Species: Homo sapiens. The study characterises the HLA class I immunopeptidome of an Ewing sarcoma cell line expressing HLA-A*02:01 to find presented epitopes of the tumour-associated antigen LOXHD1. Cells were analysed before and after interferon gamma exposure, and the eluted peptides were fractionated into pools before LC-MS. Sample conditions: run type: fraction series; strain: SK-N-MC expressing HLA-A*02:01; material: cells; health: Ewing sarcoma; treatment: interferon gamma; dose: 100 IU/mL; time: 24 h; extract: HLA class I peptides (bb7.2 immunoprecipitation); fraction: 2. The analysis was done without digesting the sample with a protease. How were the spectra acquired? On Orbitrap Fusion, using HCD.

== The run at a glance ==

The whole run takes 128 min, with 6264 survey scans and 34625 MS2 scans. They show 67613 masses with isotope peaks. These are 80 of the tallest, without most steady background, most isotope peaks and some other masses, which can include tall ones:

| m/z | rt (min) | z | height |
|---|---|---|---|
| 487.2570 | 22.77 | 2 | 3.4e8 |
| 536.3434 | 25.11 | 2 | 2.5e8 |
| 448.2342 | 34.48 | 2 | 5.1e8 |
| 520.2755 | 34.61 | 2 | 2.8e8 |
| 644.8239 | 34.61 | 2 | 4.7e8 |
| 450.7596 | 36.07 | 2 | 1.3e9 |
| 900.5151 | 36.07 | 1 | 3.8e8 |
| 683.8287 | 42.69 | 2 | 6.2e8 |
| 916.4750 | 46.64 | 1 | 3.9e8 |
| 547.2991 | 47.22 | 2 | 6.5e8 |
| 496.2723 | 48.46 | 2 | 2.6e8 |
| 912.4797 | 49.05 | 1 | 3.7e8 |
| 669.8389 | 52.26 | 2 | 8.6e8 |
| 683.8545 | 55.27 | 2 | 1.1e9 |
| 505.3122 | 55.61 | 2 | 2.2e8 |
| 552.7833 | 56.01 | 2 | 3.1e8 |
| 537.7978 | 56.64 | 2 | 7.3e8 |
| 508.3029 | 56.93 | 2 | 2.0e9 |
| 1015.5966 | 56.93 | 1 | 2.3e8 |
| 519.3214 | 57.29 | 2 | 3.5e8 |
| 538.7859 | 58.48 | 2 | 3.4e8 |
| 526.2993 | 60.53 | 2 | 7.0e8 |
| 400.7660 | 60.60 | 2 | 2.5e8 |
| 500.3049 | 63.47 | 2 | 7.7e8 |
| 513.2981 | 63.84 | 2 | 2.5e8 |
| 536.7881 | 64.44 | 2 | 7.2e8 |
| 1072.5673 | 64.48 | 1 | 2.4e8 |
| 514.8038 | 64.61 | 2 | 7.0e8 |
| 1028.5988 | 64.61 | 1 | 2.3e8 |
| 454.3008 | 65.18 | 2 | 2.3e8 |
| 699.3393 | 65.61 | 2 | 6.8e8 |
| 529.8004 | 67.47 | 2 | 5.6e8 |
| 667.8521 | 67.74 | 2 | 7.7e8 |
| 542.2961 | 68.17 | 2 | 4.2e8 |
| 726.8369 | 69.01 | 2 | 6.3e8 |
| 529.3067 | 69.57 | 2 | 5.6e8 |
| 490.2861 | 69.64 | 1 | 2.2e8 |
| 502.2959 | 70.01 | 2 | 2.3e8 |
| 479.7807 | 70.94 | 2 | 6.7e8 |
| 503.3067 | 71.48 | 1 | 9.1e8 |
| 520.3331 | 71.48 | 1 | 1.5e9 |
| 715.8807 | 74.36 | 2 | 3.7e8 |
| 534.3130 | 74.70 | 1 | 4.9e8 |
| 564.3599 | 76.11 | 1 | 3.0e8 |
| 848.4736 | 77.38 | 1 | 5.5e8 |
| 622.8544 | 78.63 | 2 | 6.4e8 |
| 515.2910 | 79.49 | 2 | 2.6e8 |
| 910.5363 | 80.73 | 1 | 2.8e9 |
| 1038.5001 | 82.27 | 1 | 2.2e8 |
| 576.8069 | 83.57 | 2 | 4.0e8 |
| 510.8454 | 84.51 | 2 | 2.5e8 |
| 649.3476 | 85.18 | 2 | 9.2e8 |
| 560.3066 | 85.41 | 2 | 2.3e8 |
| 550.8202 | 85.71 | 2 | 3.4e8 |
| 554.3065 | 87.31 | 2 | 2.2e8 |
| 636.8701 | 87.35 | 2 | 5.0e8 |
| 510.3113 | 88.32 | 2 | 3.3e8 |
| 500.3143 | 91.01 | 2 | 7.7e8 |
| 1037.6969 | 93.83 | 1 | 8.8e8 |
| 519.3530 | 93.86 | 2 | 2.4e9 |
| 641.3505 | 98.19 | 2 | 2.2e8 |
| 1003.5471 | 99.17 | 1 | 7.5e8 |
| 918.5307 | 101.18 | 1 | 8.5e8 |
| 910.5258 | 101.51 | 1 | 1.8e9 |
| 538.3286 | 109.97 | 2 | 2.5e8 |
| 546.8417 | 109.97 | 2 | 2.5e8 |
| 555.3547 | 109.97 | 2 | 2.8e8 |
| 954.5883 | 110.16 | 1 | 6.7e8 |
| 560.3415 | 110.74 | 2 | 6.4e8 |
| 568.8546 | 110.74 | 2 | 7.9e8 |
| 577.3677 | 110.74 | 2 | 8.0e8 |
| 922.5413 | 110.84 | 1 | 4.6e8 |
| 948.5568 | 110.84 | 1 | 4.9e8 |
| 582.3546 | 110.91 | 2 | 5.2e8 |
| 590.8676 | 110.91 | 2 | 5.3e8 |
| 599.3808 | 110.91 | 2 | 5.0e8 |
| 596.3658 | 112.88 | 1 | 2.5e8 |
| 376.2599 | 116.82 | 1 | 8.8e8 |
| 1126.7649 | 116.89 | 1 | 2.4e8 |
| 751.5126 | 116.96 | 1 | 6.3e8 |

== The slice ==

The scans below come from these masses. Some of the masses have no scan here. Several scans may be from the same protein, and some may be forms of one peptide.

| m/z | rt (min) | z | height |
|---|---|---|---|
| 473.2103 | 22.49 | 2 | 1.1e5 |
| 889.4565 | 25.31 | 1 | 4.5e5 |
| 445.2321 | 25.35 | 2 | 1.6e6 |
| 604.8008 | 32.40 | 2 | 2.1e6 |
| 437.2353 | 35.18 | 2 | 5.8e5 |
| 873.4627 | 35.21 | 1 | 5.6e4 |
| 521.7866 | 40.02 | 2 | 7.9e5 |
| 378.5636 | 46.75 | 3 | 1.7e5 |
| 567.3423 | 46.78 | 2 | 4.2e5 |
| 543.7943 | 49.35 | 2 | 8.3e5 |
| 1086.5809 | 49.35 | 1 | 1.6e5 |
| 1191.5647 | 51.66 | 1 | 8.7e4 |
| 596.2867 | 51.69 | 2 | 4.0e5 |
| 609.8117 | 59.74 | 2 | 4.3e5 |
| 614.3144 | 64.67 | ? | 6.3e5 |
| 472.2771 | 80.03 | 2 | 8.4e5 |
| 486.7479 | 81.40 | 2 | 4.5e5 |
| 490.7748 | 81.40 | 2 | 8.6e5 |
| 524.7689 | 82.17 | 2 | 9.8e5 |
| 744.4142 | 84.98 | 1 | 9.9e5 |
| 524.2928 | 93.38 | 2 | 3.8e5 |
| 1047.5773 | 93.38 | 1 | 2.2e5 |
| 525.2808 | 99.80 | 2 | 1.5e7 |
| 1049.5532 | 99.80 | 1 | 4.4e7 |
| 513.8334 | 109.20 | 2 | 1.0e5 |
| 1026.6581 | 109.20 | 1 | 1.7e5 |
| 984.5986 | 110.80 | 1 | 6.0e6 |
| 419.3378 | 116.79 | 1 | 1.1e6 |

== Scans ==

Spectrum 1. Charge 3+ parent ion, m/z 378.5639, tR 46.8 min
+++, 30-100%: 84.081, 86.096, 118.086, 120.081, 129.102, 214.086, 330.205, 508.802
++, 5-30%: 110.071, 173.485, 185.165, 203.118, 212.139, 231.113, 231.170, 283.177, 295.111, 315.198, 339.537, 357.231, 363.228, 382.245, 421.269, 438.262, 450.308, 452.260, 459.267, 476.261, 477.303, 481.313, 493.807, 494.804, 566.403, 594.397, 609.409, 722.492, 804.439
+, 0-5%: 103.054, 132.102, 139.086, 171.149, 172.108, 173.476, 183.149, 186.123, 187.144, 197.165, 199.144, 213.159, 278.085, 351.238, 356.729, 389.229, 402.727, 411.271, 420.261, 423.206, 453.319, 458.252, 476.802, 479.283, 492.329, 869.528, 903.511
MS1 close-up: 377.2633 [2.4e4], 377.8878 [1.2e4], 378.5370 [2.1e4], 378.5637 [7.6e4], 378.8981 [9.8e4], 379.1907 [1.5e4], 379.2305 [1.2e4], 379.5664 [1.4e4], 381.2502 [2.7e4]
Annotated peaks: 84.081 = Imm-K-NH3, 86.096 = Imm-L/I, 118.086 = y1, 120.081 = Imm-F, 171.149 = internal VV-CO, 186.123 = internal GK, 199.144 = internal VV, 213.159 = y2-H2O, 231.113 = b2-CH4SO, 231.170 = y2, 283.177 = internal KPG, 295.111 = b2, 357.231 = prec-CH4SO+++, 382.245 = internal PGKV, 402.727 = b7++, 411.271 = internal KPGK, 423.206 = b3, 452.260 = b8++, 481.313 = internal PGKVV, 493.807 = y9++, 508.802 = b9++, 594.397 = internal PGKVVL, 804.439 = b7, 903.511 = b8
Best hit: FM(ox)KPGKVVLV [99%]
Protein: Large ribosomal subunit protein eL27 (RPL27, P61353)

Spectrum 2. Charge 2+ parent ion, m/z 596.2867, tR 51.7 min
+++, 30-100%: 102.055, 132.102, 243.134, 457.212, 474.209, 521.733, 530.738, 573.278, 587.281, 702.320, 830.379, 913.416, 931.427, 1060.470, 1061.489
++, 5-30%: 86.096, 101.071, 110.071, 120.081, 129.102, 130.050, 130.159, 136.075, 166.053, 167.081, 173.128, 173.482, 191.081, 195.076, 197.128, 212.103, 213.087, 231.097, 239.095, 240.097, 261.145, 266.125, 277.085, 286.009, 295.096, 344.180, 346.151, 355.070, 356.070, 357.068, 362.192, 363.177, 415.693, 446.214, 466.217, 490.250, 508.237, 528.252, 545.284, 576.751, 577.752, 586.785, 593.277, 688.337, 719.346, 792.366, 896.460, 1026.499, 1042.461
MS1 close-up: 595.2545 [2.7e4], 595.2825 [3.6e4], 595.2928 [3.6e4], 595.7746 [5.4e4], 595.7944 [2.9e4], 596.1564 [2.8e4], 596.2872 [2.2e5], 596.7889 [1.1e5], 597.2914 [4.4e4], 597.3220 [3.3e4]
Annotated peaks: 86.096 = Imm-L/I, 101.071 = Imm-Q, 102.055 = Imm-E, 110.071 = Imm-H, 132.102 = y1, 191.081 = b2-H2O, 213.087 = internal TE-H2O, 231.097 = internal TE, 243.134 = y2-H2O, 261.145 = y2, 266.125 = internal HQ, 344.180 = y3-H2O, 346.151 = b3, 362.192 = y3, 363.177 = internal PHQ, 415.693 = b7++, 446.214 = a4, 457.212 = b8-H2O++, 466.217 = b8++, 474.209 = b4, 490.250 = y4, 521.733 = b9-H2O++, 530.738 = b9++, 545.284 = a5, 573.278 = b5, 587.281 = prec-H2O++, 702.320 = b6, 719.346 = internal PHQVEQ, 830.379 = b7, 913.416 = b8-H2O, 931.427 = b8, 1042.461 = b9-H2O, 1060.470 = b9
Best hit: (pyro)-QPHQVEQTEL [99%]
Protein: Caprin-1 (CAPRIN1, Q14444)

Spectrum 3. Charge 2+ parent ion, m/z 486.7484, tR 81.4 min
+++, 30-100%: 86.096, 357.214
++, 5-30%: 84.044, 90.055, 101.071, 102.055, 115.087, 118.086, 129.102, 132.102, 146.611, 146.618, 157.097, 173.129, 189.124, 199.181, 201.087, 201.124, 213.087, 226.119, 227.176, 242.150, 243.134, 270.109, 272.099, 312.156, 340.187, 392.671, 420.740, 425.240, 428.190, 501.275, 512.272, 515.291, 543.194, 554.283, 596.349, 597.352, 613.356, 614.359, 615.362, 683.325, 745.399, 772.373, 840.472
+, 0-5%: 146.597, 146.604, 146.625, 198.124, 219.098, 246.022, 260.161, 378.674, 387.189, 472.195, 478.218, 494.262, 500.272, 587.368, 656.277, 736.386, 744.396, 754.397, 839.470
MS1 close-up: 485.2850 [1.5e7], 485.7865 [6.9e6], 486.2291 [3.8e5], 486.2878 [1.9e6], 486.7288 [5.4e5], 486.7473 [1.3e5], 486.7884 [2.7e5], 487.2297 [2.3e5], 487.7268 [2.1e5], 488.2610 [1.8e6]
Annotated peaks: 84.044 = Imm-E-H2O, 86.096 = Imm-L/I, 90.055 = y1, 102.055 = Imm-E, 173.129 = a2, 201.087 = y2-H2O, 201.124 = b2, 219.098 = y2, 312.156 = internal PDV, 425.240 = internal LPDV, 494.262 = b5-H2O, 512.272 = b5, 554.283 = internal PDVLE, 683.325 = internal PDVLEE, 736.386 = b7-H2O, 754.397 = b7, 772.373 = y7
Best hit: SLPDVLEEA [75%]; alternatively something unlisted [25%]
Protein: Nucleolar complex protein 2 homolog (NOC2L, Q9Y3T9), if the peptide is right

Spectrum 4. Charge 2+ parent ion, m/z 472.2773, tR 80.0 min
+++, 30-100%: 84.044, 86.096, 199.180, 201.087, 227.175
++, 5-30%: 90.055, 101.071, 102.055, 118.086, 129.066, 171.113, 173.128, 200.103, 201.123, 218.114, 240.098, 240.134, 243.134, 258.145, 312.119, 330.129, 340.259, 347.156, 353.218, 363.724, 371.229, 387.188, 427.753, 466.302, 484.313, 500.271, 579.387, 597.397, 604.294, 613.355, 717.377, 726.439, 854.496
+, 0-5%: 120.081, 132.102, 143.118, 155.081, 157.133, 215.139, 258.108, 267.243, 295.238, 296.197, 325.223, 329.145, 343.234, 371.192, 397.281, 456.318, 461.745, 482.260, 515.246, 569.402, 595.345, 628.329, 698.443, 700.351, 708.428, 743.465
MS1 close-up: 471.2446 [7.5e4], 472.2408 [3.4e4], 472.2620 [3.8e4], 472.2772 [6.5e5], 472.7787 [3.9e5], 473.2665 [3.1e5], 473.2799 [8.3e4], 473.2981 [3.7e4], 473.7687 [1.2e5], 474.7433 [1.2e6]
Annotated peaks: 84.044 = Imm-E-H2O, 86.096 = Imm-L/I, 90.055 = y1, 101.071 = Imm-Q, 102.055 = Imm-E, 143.118 = internal IG-CO, 171.113 = internal IG, 173.128 = internal SL-CO, 199.180 = a2, 200.103 = y2-H2O, 201.087 = y2-NH3, 201.123 = internal SL, 215.139 = internal LE-CO, 218.114 = y2, 227.175 = b2, 240.098 = internal EQ-H2O, 240.134 = internal IGS-H2O, 243.134 = internal LE, 258.108 = internal EQ, 258.145 = internal IGS, 329.145 = y3-H2O, 330.129 = y3-NH3, 340.259 = b3, 347.156 = y3, 371.192 = internal LEQ, 371.229 = internal LIGS, 387.188 = internal GSLE, 397.281 = b4, 456.318 = a5, 466.302 = b5-H2O, 484.313 = b5, 569.402 = a6, 579.387 = b6-H2O, 597.397 = b6, 604.294 = y6, 698.443 = a7, 700.351 = y7-NH3, 708.428 = b7-H2O, 717.377 = y7, 726.439 = b7, 854.496 = b8
Best hit: LLIGSLEQA [99%]
Protein: Mitochondrial dynamics protein MID49 (MIEF2, Q96C03)

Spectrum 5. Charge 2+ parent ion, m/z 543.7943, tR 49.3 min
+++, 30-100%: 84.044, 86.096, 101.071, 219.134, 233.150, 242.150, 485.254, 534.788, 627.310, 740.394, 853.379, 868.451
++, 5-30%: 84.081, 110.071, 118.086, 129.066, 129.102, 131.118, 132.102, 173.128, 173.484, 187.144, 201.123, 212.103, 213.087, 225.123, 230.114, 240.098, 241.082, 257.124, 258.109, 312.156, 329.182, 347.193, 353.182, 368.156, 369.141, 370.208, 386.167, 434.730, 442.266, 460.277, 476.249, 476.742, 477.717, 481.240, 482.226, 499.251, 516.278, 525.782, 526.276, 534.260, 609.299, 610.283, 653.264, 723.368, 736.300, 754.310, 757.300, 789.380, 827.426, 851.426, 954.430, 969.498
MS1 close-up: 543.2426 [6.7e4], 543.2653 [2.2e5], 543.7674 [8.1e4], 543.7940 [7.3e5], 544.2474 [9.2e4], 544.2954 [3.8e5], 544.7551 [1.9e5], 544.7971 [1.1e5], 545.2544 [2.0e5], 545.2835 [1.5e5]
Annotated peaks: 84.044 = Imm-E-H2O, 86.096 = Imm-L/I, 101.071 = Imm-Q, 118.086 = y1, 201.123 = y2-H2O, 212.103 = internal QT-H2O, 219.134 = y2, 225.123 = b2-NH3, 230.114 = internal QT, 240.098 = internal QE-H2O, 242.150 = b2, 257.124 = internal QQ, 258.109 = internal QE, 329.182 = y3-H2O, 347.193 = y3, 353.182 = b3-NH3, 368.156 = internal QQE-H2O, 370.208 = b3, 386.167 = internal QQE, 442.266 = y4-H2O, 460.277 = y4, 481.240 = b4-H2O, 482.226 = b4-NH3, 499.251 = b4, 534.788 = prec-H2O++, 609.299 = b5-H2O, 610.283 = b5-NH3, 627.310 = b5, 723.368 = b6-NH3, 740.394 = b6, 827.426 = y7-H2O, 851.426 = b7-NH3, 868.451 = b7, 969.498 = b8
Best hit: LQQEQLQTV [99%]
Protein: Caprin-1 (CAPRIN1, Q14444)

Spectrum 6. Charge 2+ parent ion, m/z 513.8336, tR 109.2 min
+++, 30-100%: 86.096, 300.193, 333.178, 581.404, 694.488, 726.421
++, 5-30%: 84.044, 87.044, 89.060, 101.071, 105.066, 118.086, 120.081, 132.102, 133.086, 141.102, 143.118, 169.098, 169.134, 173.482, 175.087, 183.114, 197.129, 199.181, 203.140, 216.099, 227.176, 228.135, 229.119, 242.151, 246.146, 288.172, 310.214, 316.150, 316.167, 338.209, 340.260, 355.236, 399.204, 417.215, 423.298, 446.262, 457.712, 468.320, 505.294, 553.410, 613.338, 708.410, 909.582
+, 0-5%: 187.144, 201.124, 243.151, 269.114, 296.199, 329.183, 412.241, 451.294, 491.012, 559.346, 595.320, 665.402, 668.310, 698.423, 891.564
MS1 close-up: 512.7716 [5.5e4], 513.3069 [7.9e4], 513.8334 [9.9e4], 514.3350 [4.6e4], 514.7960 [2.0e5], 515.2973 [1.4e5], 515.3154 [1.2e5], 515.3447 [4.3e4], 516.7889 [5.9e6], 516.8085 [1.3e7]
Annotated peaks: 84.044 = Imm-Q-NH3, 86.096 = Imm-L/I, 101.071 = Imm-Q, 118.086 = y1, 183.114 = internal LS-H2O, 199.181 = a2, 201.124 = internal LS, 216.099 = internal SQ, 227.176 = b2, 228.135 = y2-H2O, 229.119 = y2-NH3, 242.151 = internal LQ, 246.146 = y2, 316.150 = y3-NH3, 329.183 = internal LSQ, 333.178 = y3, 338.209 = b3-NH3, 340.260 = internal LLL, 355.236 = b3, 446.262 = y4, 451.294 = b4-NH3, 468.320 = b4, 553.410 = a5, 559.346 = y5, 581.404 = b5, 694.488 = b6, 891.564 = b8-H2O, 909.582 = b8
Best hit: LLQLLLSQV [99%]
Protein: Kelch-like protein 42 (KLHL42, Q9P2K6)

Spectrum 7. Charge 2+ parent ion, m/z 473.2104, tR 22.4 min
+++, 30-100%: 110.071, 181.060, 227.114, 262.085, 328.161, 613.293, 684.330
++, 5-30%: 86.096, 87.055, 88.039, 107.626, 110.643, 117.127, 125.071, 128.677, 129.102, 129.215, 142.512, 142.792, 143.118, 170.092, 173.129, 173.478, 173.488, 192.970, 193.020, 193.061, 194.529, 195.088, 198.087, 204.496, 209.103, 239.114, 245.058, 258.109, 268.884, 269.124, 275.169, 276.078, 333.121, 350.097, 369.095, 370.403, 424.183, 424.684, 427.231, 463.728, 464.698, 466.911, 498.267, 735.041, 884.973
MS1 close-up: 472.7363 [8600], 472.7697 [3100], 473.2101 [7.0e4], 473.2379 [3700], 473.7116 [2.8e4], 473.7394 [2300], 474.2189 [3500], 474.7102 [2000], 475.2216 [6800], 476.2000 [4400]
Annotated peaks: 87.055 = a1, 88.039 = Imm-D, 110.071 = Imm-H, 198.087 = b2-CH4SO, 209.103 = y2-H2O, 227.114 = y2, 239.114 = internal TH, 245.058 = b2-NH3, 258.109 = internal ADA, 262.085 = b2, 269.124 = b3-CH4SO, 328.161 = y3, 333.121 = b3, 427.231 = y4, 464.698 = prec-NH3++, 498.267 = y5, 613.293 = y6, 684.330 = y7
Best hit: NM(ox)ADAVTHA [99%]
Protein: Golgi-specific brefeldin A-resistance guanine nucleotide exchange factor 1 (GBF1, Q92538)

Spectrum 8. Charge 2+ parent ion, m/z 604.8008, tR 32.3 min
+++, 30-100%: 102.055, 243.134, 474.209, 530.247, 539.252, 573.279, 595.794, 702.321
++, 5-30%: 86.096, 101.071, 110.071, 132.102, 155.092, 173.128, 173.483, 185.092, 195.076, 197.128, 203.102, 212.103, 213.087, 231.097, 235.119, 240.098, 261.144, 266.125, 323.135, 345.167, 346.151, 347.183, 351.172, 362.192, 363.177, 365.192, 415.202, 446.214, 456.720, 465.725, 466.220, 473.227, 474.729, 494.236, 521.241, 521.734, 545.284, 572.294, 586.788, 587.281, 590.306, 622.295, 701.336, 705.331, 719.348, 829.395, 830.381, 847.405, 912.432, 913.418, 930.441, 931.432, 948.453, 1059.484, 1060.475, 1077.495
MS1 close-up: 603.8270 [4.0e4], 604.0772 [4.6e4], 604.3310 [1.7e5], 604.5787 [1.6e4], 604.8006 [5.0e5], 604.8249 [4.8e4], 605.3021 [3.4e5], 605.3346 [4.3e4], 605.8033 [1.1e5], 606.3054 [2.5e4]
Compared with scan 2, this peptide measures about 17.03 Da heavier. Recurring here: that scan's y1, y2 and y3. Moved by the same mass: that scan's b3 to 363.177, b5 to 590.306, b6 to 719.348, b7 to 847.405, b8 to 948.453.
Annotated peaks: 86.096 = Imm-L/I, 101.071 = a1, 102.055 = Imm-E, 110.071 = Imm-H, 132.102 = y1, 203.102 = internal TE-CO, 213.087 = internal TE-H2O, 231.097 = internal TE, 235.119 = internal PH, 243.134 = y2-H2O, 261.144 = y2, 266.125 = internal HQ, 345.167 = b3-H2O, 346.151 = b3-NH3, 351.172 = b6-H2O++, 362.192 = y3, 363.177 = b3, 365.192 = internal HQV, 415.202 = b7-H2O++, 465.725 = b8-H2O++, 466.220 = b8-NH3++, 473.227 = b4-H2O, 474.209 = b4-NH3, 474.729 = b8++, 494.236 = internal HQVE, 530.247 = b9-H2O++, 539.252 = b9++, 572.294 = b5-H2O, 573.279 = b5-NH3, 590.306 = b5, 595.794 = prec-H2O++, 701.336 = b6-H2O, 702.321 = b6-NH3, 719.348 = b6, 829.395 = b7-H2O, 830.381 = b7-NH3, 847.405 = b7, 930.441 = b8-H2O, 931.432 = b8-NH3, 948.453 = b8, 1059.484 = b9-H2O, 1060.475 = b9-NH3, 1077.495 = b9
Best hit: QPHQVEQTEL [99%]
Protein: Caprin-1 (CAPRIN1, Q14444)

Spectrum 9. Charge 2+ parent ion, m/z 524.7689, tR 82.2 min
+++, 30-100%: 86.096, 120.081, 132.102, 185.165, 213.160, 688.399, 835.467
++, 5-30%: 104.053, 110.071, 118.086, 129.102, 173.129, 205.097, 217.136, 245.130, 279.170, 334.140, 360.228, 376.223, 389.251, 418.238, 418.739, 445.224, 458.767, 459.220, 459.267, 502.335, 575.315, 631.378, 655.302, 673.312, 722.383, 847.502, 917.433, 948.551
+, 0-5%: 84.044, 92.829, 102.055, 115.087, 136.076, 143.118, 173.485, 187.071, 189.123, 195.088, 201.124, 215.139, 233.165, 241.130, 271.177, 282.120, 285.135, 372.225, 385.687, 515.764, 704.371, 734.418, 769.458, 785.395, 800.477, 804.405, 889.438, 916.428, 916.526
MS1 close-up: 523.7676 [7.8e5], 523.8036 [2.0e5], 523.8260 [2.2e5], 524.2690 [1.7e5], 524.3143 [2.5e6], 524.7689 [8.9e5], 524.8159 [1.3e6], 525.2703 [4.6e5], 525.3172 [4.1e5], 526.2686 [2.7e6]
Annotated peaks: 86.096 = Imm-L/I, 104.053 = Imm-M, 110.071 = Imm-H, 120.081 = Imm-F, 132.102 = y1, 217.136 = a2, 245.130 = b2, 279.170 = y2, 282.120 = internal HGS, 376.223 = y3, 385.687 = b7++, 459.220 = b8++, 515.764 = prec-H2O++, 655.302 = b6-H2O, 673.312 = b6, 804.405 = y7, 889.438 = a8, 917.433 = b8
Best hit: MLFHGSPFI [95%]
Protein: Poly [ADP-ribose] polymerase tankyrase-1 (TNKS, O95271)
Likely co-fragmented peptide: VLFGEITRL [z=2] - 213.160 = b2, 360.228 = b3, 389.251 = y3, 502.335 = y4, 631.378 = y5, 688.399 = y6, 835.467 = y7, 916.526 = b8, 948.551 = y8

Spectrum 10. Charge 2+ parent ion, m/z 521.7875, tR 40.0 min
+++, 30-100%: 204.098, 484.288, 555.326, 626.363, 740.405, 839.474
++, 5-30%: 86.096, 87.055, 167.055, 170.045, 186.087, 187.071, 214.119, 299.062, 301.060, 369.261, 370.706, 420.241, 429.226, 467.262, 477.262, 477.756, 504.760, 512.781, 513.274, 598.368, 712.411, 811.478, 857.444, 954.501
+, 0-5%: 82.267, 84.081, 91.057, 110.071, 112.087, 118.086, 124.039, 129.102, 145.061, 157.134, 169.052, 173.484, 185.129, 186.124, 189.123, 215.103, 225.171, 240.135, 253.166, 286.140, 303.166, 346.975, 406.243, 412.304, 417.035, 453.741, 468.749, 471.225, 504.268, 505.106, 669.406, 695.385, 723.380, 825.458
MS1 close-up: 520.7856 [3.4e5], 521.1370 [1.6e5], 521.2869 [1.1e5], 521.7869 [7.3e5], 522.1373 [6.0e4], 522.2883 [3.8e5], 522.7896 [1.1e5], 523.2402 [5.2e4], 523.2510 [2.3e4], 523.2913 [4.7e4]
Annotated peaks: 86.096 = Imm-L/I, 87.055 = Imm-N, 112.087 = Imm-R-NH3, 186.087 = y2-H2O, 186.124 = internal NV-CO, 187.071 = y2-NH3, 204.098 = y2, 214.119 = internal NV, 215.103 = internal VD, 253.166 = b2-NH3, 286.140 = y3-NH3, 303.166 = y3, 369.261 = b3, 370.706 = b7++, 420.241 = b8++, 467.262 = b4-NH3, 468.749 = b9-NH3++, 471.225 = y5-NH3, 477.262 = b9++, 484.288 = b4, 512.781 = prec-H2O++, 513.274 = prec-NH3++, 555.326 = b5, 598.368 = a6, 626.363 = b6, 712.411 = a7, 723.380 = b7-NH3, 740.405 = b7, 811.478 = a8, 839.474 = b8
Best hit: RLVDAANVNA [99%]
Protein: Poly [ADP-ribose] polymerase tankyrase-1 (TNKS, O95271)

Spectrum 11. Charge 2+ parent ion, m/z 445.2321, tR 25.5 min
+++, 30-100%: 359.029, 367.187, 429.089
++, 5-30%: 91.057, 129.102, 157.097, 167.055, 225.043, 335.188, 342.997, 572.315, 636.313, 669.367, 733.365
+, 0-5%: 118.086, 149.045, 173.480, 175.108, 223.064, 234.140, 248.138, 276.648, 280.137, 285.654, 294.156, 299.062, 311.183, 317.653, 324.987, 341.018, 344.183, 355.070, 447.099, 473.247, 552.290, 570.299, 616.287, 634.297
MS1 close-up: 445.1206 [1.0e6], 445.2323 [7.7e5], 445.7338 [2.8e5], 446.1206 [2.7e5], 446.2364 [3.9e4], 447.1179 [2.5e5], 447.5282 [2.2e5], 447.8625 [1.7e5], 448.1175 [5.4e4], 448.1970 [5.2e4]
Annotated peaks: 118.086 = y1, 129.102 = a2, 157.097 = b2, 175.108 = y2, 234.140 = b5++, 311.183 = internal PGR, 335.188 = y7-CH4SO++, 367.187 = y7++, 572.315 = y6-CH4SO, 616.287 = internal PGRTM(ox)G, 636.313 = y6, 669.367 = y7-CH4SO, 733.365 = y7
Best hit: GVPGRTM(ox)GV [98%]
Protein: Eukaryotic translation initiation factor 3 subunit F (EIF3F, O00303)

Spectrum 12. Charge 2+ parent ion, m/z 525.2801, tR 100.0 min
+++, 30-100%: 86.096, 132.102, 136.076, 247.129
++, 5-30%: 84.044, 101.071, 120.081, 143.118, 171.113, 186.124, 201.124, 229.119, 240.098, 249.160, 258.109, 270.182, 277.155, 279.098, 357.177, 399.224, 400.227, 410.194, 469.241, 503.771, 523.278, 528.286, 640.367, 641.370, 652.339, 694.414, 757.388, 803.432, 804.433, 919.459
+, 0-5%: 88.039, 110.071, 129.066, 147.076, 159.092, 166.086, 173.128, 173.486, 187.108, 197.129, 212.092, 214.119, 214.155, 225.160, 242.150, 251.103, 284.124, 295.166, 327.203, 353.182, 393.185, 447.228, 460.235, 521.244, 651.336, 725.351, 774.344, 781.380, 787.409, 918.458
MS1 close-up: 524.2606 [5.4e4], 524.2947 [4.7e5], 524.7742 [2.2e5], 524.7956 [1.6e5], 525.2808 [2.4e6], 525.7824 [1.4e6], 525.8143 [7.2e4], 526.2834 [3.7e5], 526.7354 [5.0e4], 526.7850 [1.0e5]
Annotated peaks: 84.044 = Imm-E-H2O, 86.096 = Imm-L/I, 88.039 = Imm-D, 101.071 = Imm-Q, 132.102 = y1, 136.076 = Imm-Y, 143.118 = a2, 171.113 = b2, 214.155 = internal QL-CO, 229.119 = y2-H2O, 240.098 = internal EQ-H2O, 242.150 = internal QL, 247.129 = y2, 249.160 = internal LY-CO, 251.103 = internal YD-CO, 258.109 = internal EQ, 270.182 = b3, 277.155 = internal LY, 279.098 = internal YD, 357.177 = internal VEQ, 399.224 = b4, 410.194 = y3, 523.278 = y4, 640.367 = b6, 651.336 = y5, 803.432 = b7, 918.458 = b8
Best hit: GLVEQLYDL [99%]
Protein: Nucleolar complex protein 2 homolog (NOC2L, Q9Y3T9)

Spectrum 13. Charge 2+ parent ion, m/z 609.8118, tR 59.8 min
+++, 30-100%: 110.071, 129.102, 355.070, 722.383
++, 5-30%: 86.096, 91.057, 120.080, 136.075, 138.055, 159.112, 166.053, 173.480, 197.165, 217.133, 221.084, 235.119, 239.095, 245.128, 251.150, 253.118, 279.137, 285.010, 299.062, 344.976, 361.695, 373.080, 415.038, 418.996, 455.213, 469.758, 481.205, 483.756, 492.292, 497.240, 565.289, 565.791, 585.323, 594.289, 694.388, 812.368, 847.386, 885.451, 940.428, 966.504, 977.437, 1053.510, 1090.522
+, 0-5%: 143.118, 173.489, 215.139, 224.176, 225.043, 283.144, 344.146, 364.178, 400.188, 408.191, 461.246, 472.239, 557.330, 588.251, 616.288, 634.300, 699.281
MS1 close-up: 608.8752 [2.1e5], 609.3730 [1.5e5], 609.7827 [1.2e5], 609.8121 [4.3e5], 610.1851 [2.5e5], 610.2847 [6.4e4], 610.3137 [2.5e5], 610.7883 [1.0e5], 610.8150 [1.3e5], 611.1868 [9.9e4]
Annotated peaks: 86.096 = Imm-L/I, 110.071 = Imm-H, 120.080 = Imm-F, 136.075 = Imm-Y, 224.176 = b2-H2O, 253.118 = y2, 344.146 = internal LDD, 361.695 = b6++, 400.188 = y3, 408.191 = internal PFY, 455.213 = b4-NH3, 472.239 = b4, 481.205 = internal DDIH, 483.756 = b8++, 497.240 = y4, 557.330 = a5, 565.289 = b9++, 565.791 = b9++ isotope, 585.323 = b5, 634.300 = y5, 694.388 = a6, 722.383 = b6, 966.504 = b8, 977.437 = y8, 1090.522 = y9
Best hit: KLDDIHPFYA [99%]
Protein: GTP-binding protein 4 (GTPBP4, Q9BZE4)

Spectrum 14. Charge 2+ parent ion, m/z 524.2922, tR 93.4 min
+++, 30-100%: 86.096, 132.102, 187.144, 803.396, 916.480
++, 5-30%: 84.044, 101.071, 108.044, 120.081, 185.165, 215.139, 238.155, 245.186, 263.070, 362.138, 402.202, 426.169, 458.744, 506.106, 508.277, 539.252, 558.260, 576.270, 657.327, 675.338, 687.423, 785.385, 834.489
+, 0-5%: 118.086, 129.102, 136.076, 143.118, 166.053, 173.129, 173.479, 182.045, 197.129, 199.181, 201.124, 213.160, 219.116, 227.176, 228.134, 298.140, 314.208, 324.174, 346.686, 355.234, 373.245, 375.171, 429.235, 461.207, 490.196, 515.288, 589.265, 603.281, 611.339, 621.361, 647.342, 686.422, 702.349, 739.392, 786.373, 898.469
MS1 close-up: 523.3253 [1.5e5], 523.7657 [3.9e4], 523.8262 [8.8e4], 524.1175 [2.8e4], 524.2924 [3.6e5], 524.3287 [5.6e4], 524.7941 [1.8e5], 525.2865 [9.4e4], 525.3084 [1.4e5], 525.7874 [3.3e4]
Annotated peaks: 84.044 = Imm-Q-NH3, 86.096 = Imm-L/I, 101.071 = Imm-Q, 132.102 = y1, 185.165 = internal LV-CO, 187.144 = a2, 197.129 = b2-H2O, 213.160 = internal LV, 215.139 = b2, 227.176 = y2-H2O, 228.134 = internal VQ, 245.186 = y2, 263.070 = internal DM(ox), 314.208 = b3, 355.234 = y3-H2O, 362.138 = internal VDM(ox), 373.245 = y3, 375.171 = internal M(ox)VQ, 429.235 = b4, 461.207 = internal VDM(ox)V, 490.196 = internal DM(ox)VQ, 515.288 = prec-H2O++, 558.260 = b5-H2O, 576.270 = b5, 611.339 = b6-CH4SO, 647.342 = a6, 657.327 = b6-H2O, 675.338 = b6, 785.385 = b7-H2O, 786.373 = b7-NH3, 803.396 = b7, 898.469 = b8-H2O, 916.480 = b8
Best hit: TLVDM(ox)VQLL [99%]
Protein: Golgi-specific brefeldin A-resistance guanine nucleotide exchange factor 1 (GBF1, Q92538)

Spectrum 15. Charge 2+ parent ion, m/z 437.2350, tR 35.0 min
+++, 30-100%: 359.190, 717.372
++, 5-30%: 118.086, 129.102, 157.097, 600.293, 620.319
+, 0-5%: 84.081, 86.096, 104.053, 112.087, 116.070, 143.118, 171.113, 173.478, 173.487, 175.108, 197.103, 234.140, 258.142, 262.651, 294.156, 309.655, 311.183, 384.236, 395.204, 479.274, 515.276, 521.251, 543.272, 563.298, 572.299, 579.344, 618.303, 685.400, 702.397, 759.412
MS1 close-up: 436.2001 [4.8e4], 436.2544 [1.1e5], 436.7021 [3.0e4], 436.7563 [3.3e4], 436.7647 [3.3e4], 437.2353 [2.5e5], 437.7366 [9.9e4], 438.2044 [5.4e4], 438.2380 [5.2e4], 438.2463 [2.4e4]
Compared with scan 11, this peptide measures about 15.99 Da lighter. Recurring here: that scan's b2, b5++, y1 and y2. Moved by the same mass, divided by the ion's charge: that scan's y6 to 620.319, y7 to 717.372, y7++ to 359.190.
Annotated peaks: 104.053 = Imm-M, 112.087 = Imm-R-NH3, 118.086 = y1, 129.102 = a2, 157.097 = b2, 175.108 = y2, 234.140 = b5++, 311.183 = internal PGR, 359.190 = y7++, 543.272 = internal PGRTM, 563.298 = y5, 600.293 = internal PGRTMG, 620.319 = y6, 717.372 = y7
Best hit: GVPGRTMGV [99%]
Protein: Eukaryotic translation initiation factor 3 subunit F (EIF3F, O00303)

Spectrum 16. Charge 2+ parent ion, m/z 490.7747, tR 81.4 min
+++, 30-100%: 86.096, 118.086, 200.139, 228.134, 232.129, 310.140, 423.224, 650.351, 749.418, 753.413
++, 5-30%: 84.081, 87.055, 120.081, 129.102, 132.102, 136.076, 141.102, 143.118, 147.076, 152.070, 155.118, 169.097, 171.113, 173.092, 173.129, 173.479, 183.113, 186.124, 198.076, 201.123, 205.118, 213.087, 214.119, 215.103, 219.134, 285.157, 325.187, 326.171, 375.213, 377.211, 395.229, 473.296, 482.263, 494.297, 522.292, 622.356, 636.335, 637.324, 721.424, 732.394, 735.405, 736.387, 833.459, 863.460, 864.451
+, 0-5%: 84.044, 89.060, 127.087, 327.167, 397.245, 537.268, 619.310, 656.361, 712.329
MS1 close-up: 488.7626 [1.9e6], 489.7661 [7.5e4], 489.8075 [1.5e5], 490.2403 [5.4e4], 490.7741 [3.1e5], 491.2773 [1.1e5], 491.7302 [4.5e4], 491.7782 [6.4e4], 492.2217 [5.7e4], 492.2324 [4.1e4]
Annotated peaks: 86.096 = Imm-L/I, 87.055 = a1, 118.086 = y1, 200.139 = a2, 213.087 = internal PD, 214.119 = y2-H2O, 215.103 = y2-NH3, 228.134 = b2, 232.129 = y2, 310.140 = internal PPD, 325.187 = b3, 326.171 = internal PDL, 423.224 = internal LPPD, 482.263 = prec-NH3++, 522.292 = internal PPDLV, 537.268 = b5, 622.356 = a6, 636.335 = internal PPDLVN, 650.351 = b6, 656.361 = y6, 721.424 = a7, 732.394 = b7-NH3, 735.405 = y7-H2O, 736.387 = y7-NH3, 749.418 = b7, 753.413 = y7, 863.460 = b8
Best hit: NLPPDLVNV [99%]
Protein: Kelch-like protein 42 (KLHL42, Q9P2K6)

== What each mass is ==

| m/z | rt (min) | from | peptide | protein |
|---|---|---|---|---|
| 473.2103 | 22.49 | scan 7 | NM(ox)ADAVTHA | GBF1 |
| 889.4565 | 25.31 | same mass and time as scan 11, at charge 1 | GVPGRTM(ox)GV | EIF3F |
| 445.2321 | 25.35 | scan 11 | GVPGRTM(ox)GV | EIF3F |
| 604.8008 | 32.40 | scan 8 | QPHQVEQTEL | CAPRIN1 |
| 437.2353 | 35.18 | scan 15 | GVPGRTMGV | EIF3F |
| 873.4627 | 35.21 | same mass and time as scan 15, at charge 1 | GVPGRTMGV | EIF3F |
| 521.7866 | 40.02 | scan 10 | RLVDAANVNA | TNKS |
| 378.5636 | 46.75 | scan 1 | FM(ox)KPGKVVLV | RPL27 |
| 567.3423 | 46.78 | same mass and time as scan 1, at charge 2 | FM(ox)KPGKVVLV | RPL27 |
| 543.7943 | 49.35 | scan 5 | LQQEQLQTV | CAPRIN1 |
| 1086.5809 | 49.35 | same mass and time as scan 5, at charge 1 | LQQEQLQTV | CAPRIN1 |
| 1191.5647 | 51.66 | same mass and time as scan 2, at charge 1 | (pyro)-QPHQVEQTEL | CAPRIN1 |
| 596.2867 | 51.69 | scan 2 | (pyro)-QPHQVEQTEL | CAPRIN1 |
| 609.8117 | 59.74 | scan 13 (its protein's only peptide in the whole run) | KLDDIHPFYA | GTPBP4 (rests on one peptide) |
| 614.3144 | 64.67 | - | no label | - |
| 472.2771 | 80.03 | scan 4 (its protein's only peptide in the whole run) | LLIGSLEQA | MIEF2 (rests on one peptide) |
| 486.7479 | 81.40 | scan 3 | SLPDVLEEA (uncertain) | NOC2L, if the peptide is right |
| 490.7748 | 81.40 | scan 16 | NLPPDLVNV | KLHL42 |
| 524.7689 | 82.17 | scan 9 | MLFHGSPFI | TNKS |
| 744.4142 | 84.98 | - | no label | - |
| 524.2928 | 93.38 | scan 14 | TLVDM(ox)VQLL | GBF1 |
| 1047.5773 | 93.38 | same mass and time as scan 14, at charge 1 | TLVDM(ox)VQLL | GBF1 |
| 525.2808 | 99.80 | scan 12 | GLVEQLYDL | NOC2L |
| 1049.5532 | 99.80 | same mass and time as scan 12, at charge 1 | GLVEQLYDL | NOC2L |
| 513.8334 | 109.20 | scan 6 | LLQLLLSQV | KLHL42 |
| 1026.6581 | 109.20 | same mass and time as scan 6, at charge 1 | LLQLLLSQV | KLHL42 |
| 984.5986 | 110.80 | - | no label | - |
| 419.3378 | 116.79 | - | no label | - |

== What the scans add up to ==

- Scans 2, 5 and 8: 2 peptides of Caprin-1 (CAPRIN1, Q14444). These scans cover residues 552-569 of its 709 residues.
- Scans 6 and 16: 2 peptides of Kelch-like protein 42 (KLHL42, Q9P2K6). These scans cover residues 117-125 and 235-243 of its 505 residues.
- Scans 7 and 14: 2 peptides of Golgi-specific brefeldin A-resistance guanine nucleotide exchange factor 1 (GBF1, Q92538). These scans cover residues 111-119 and 184-192 of its 1860 residues.
- Scans 9 and 10: 2 peptides of Poly [ADP-ribose] polymerase tankyrase-1 (TNKS, O95271). These scans cover residues 200-209 and 1181-1189 of its 1327 residues.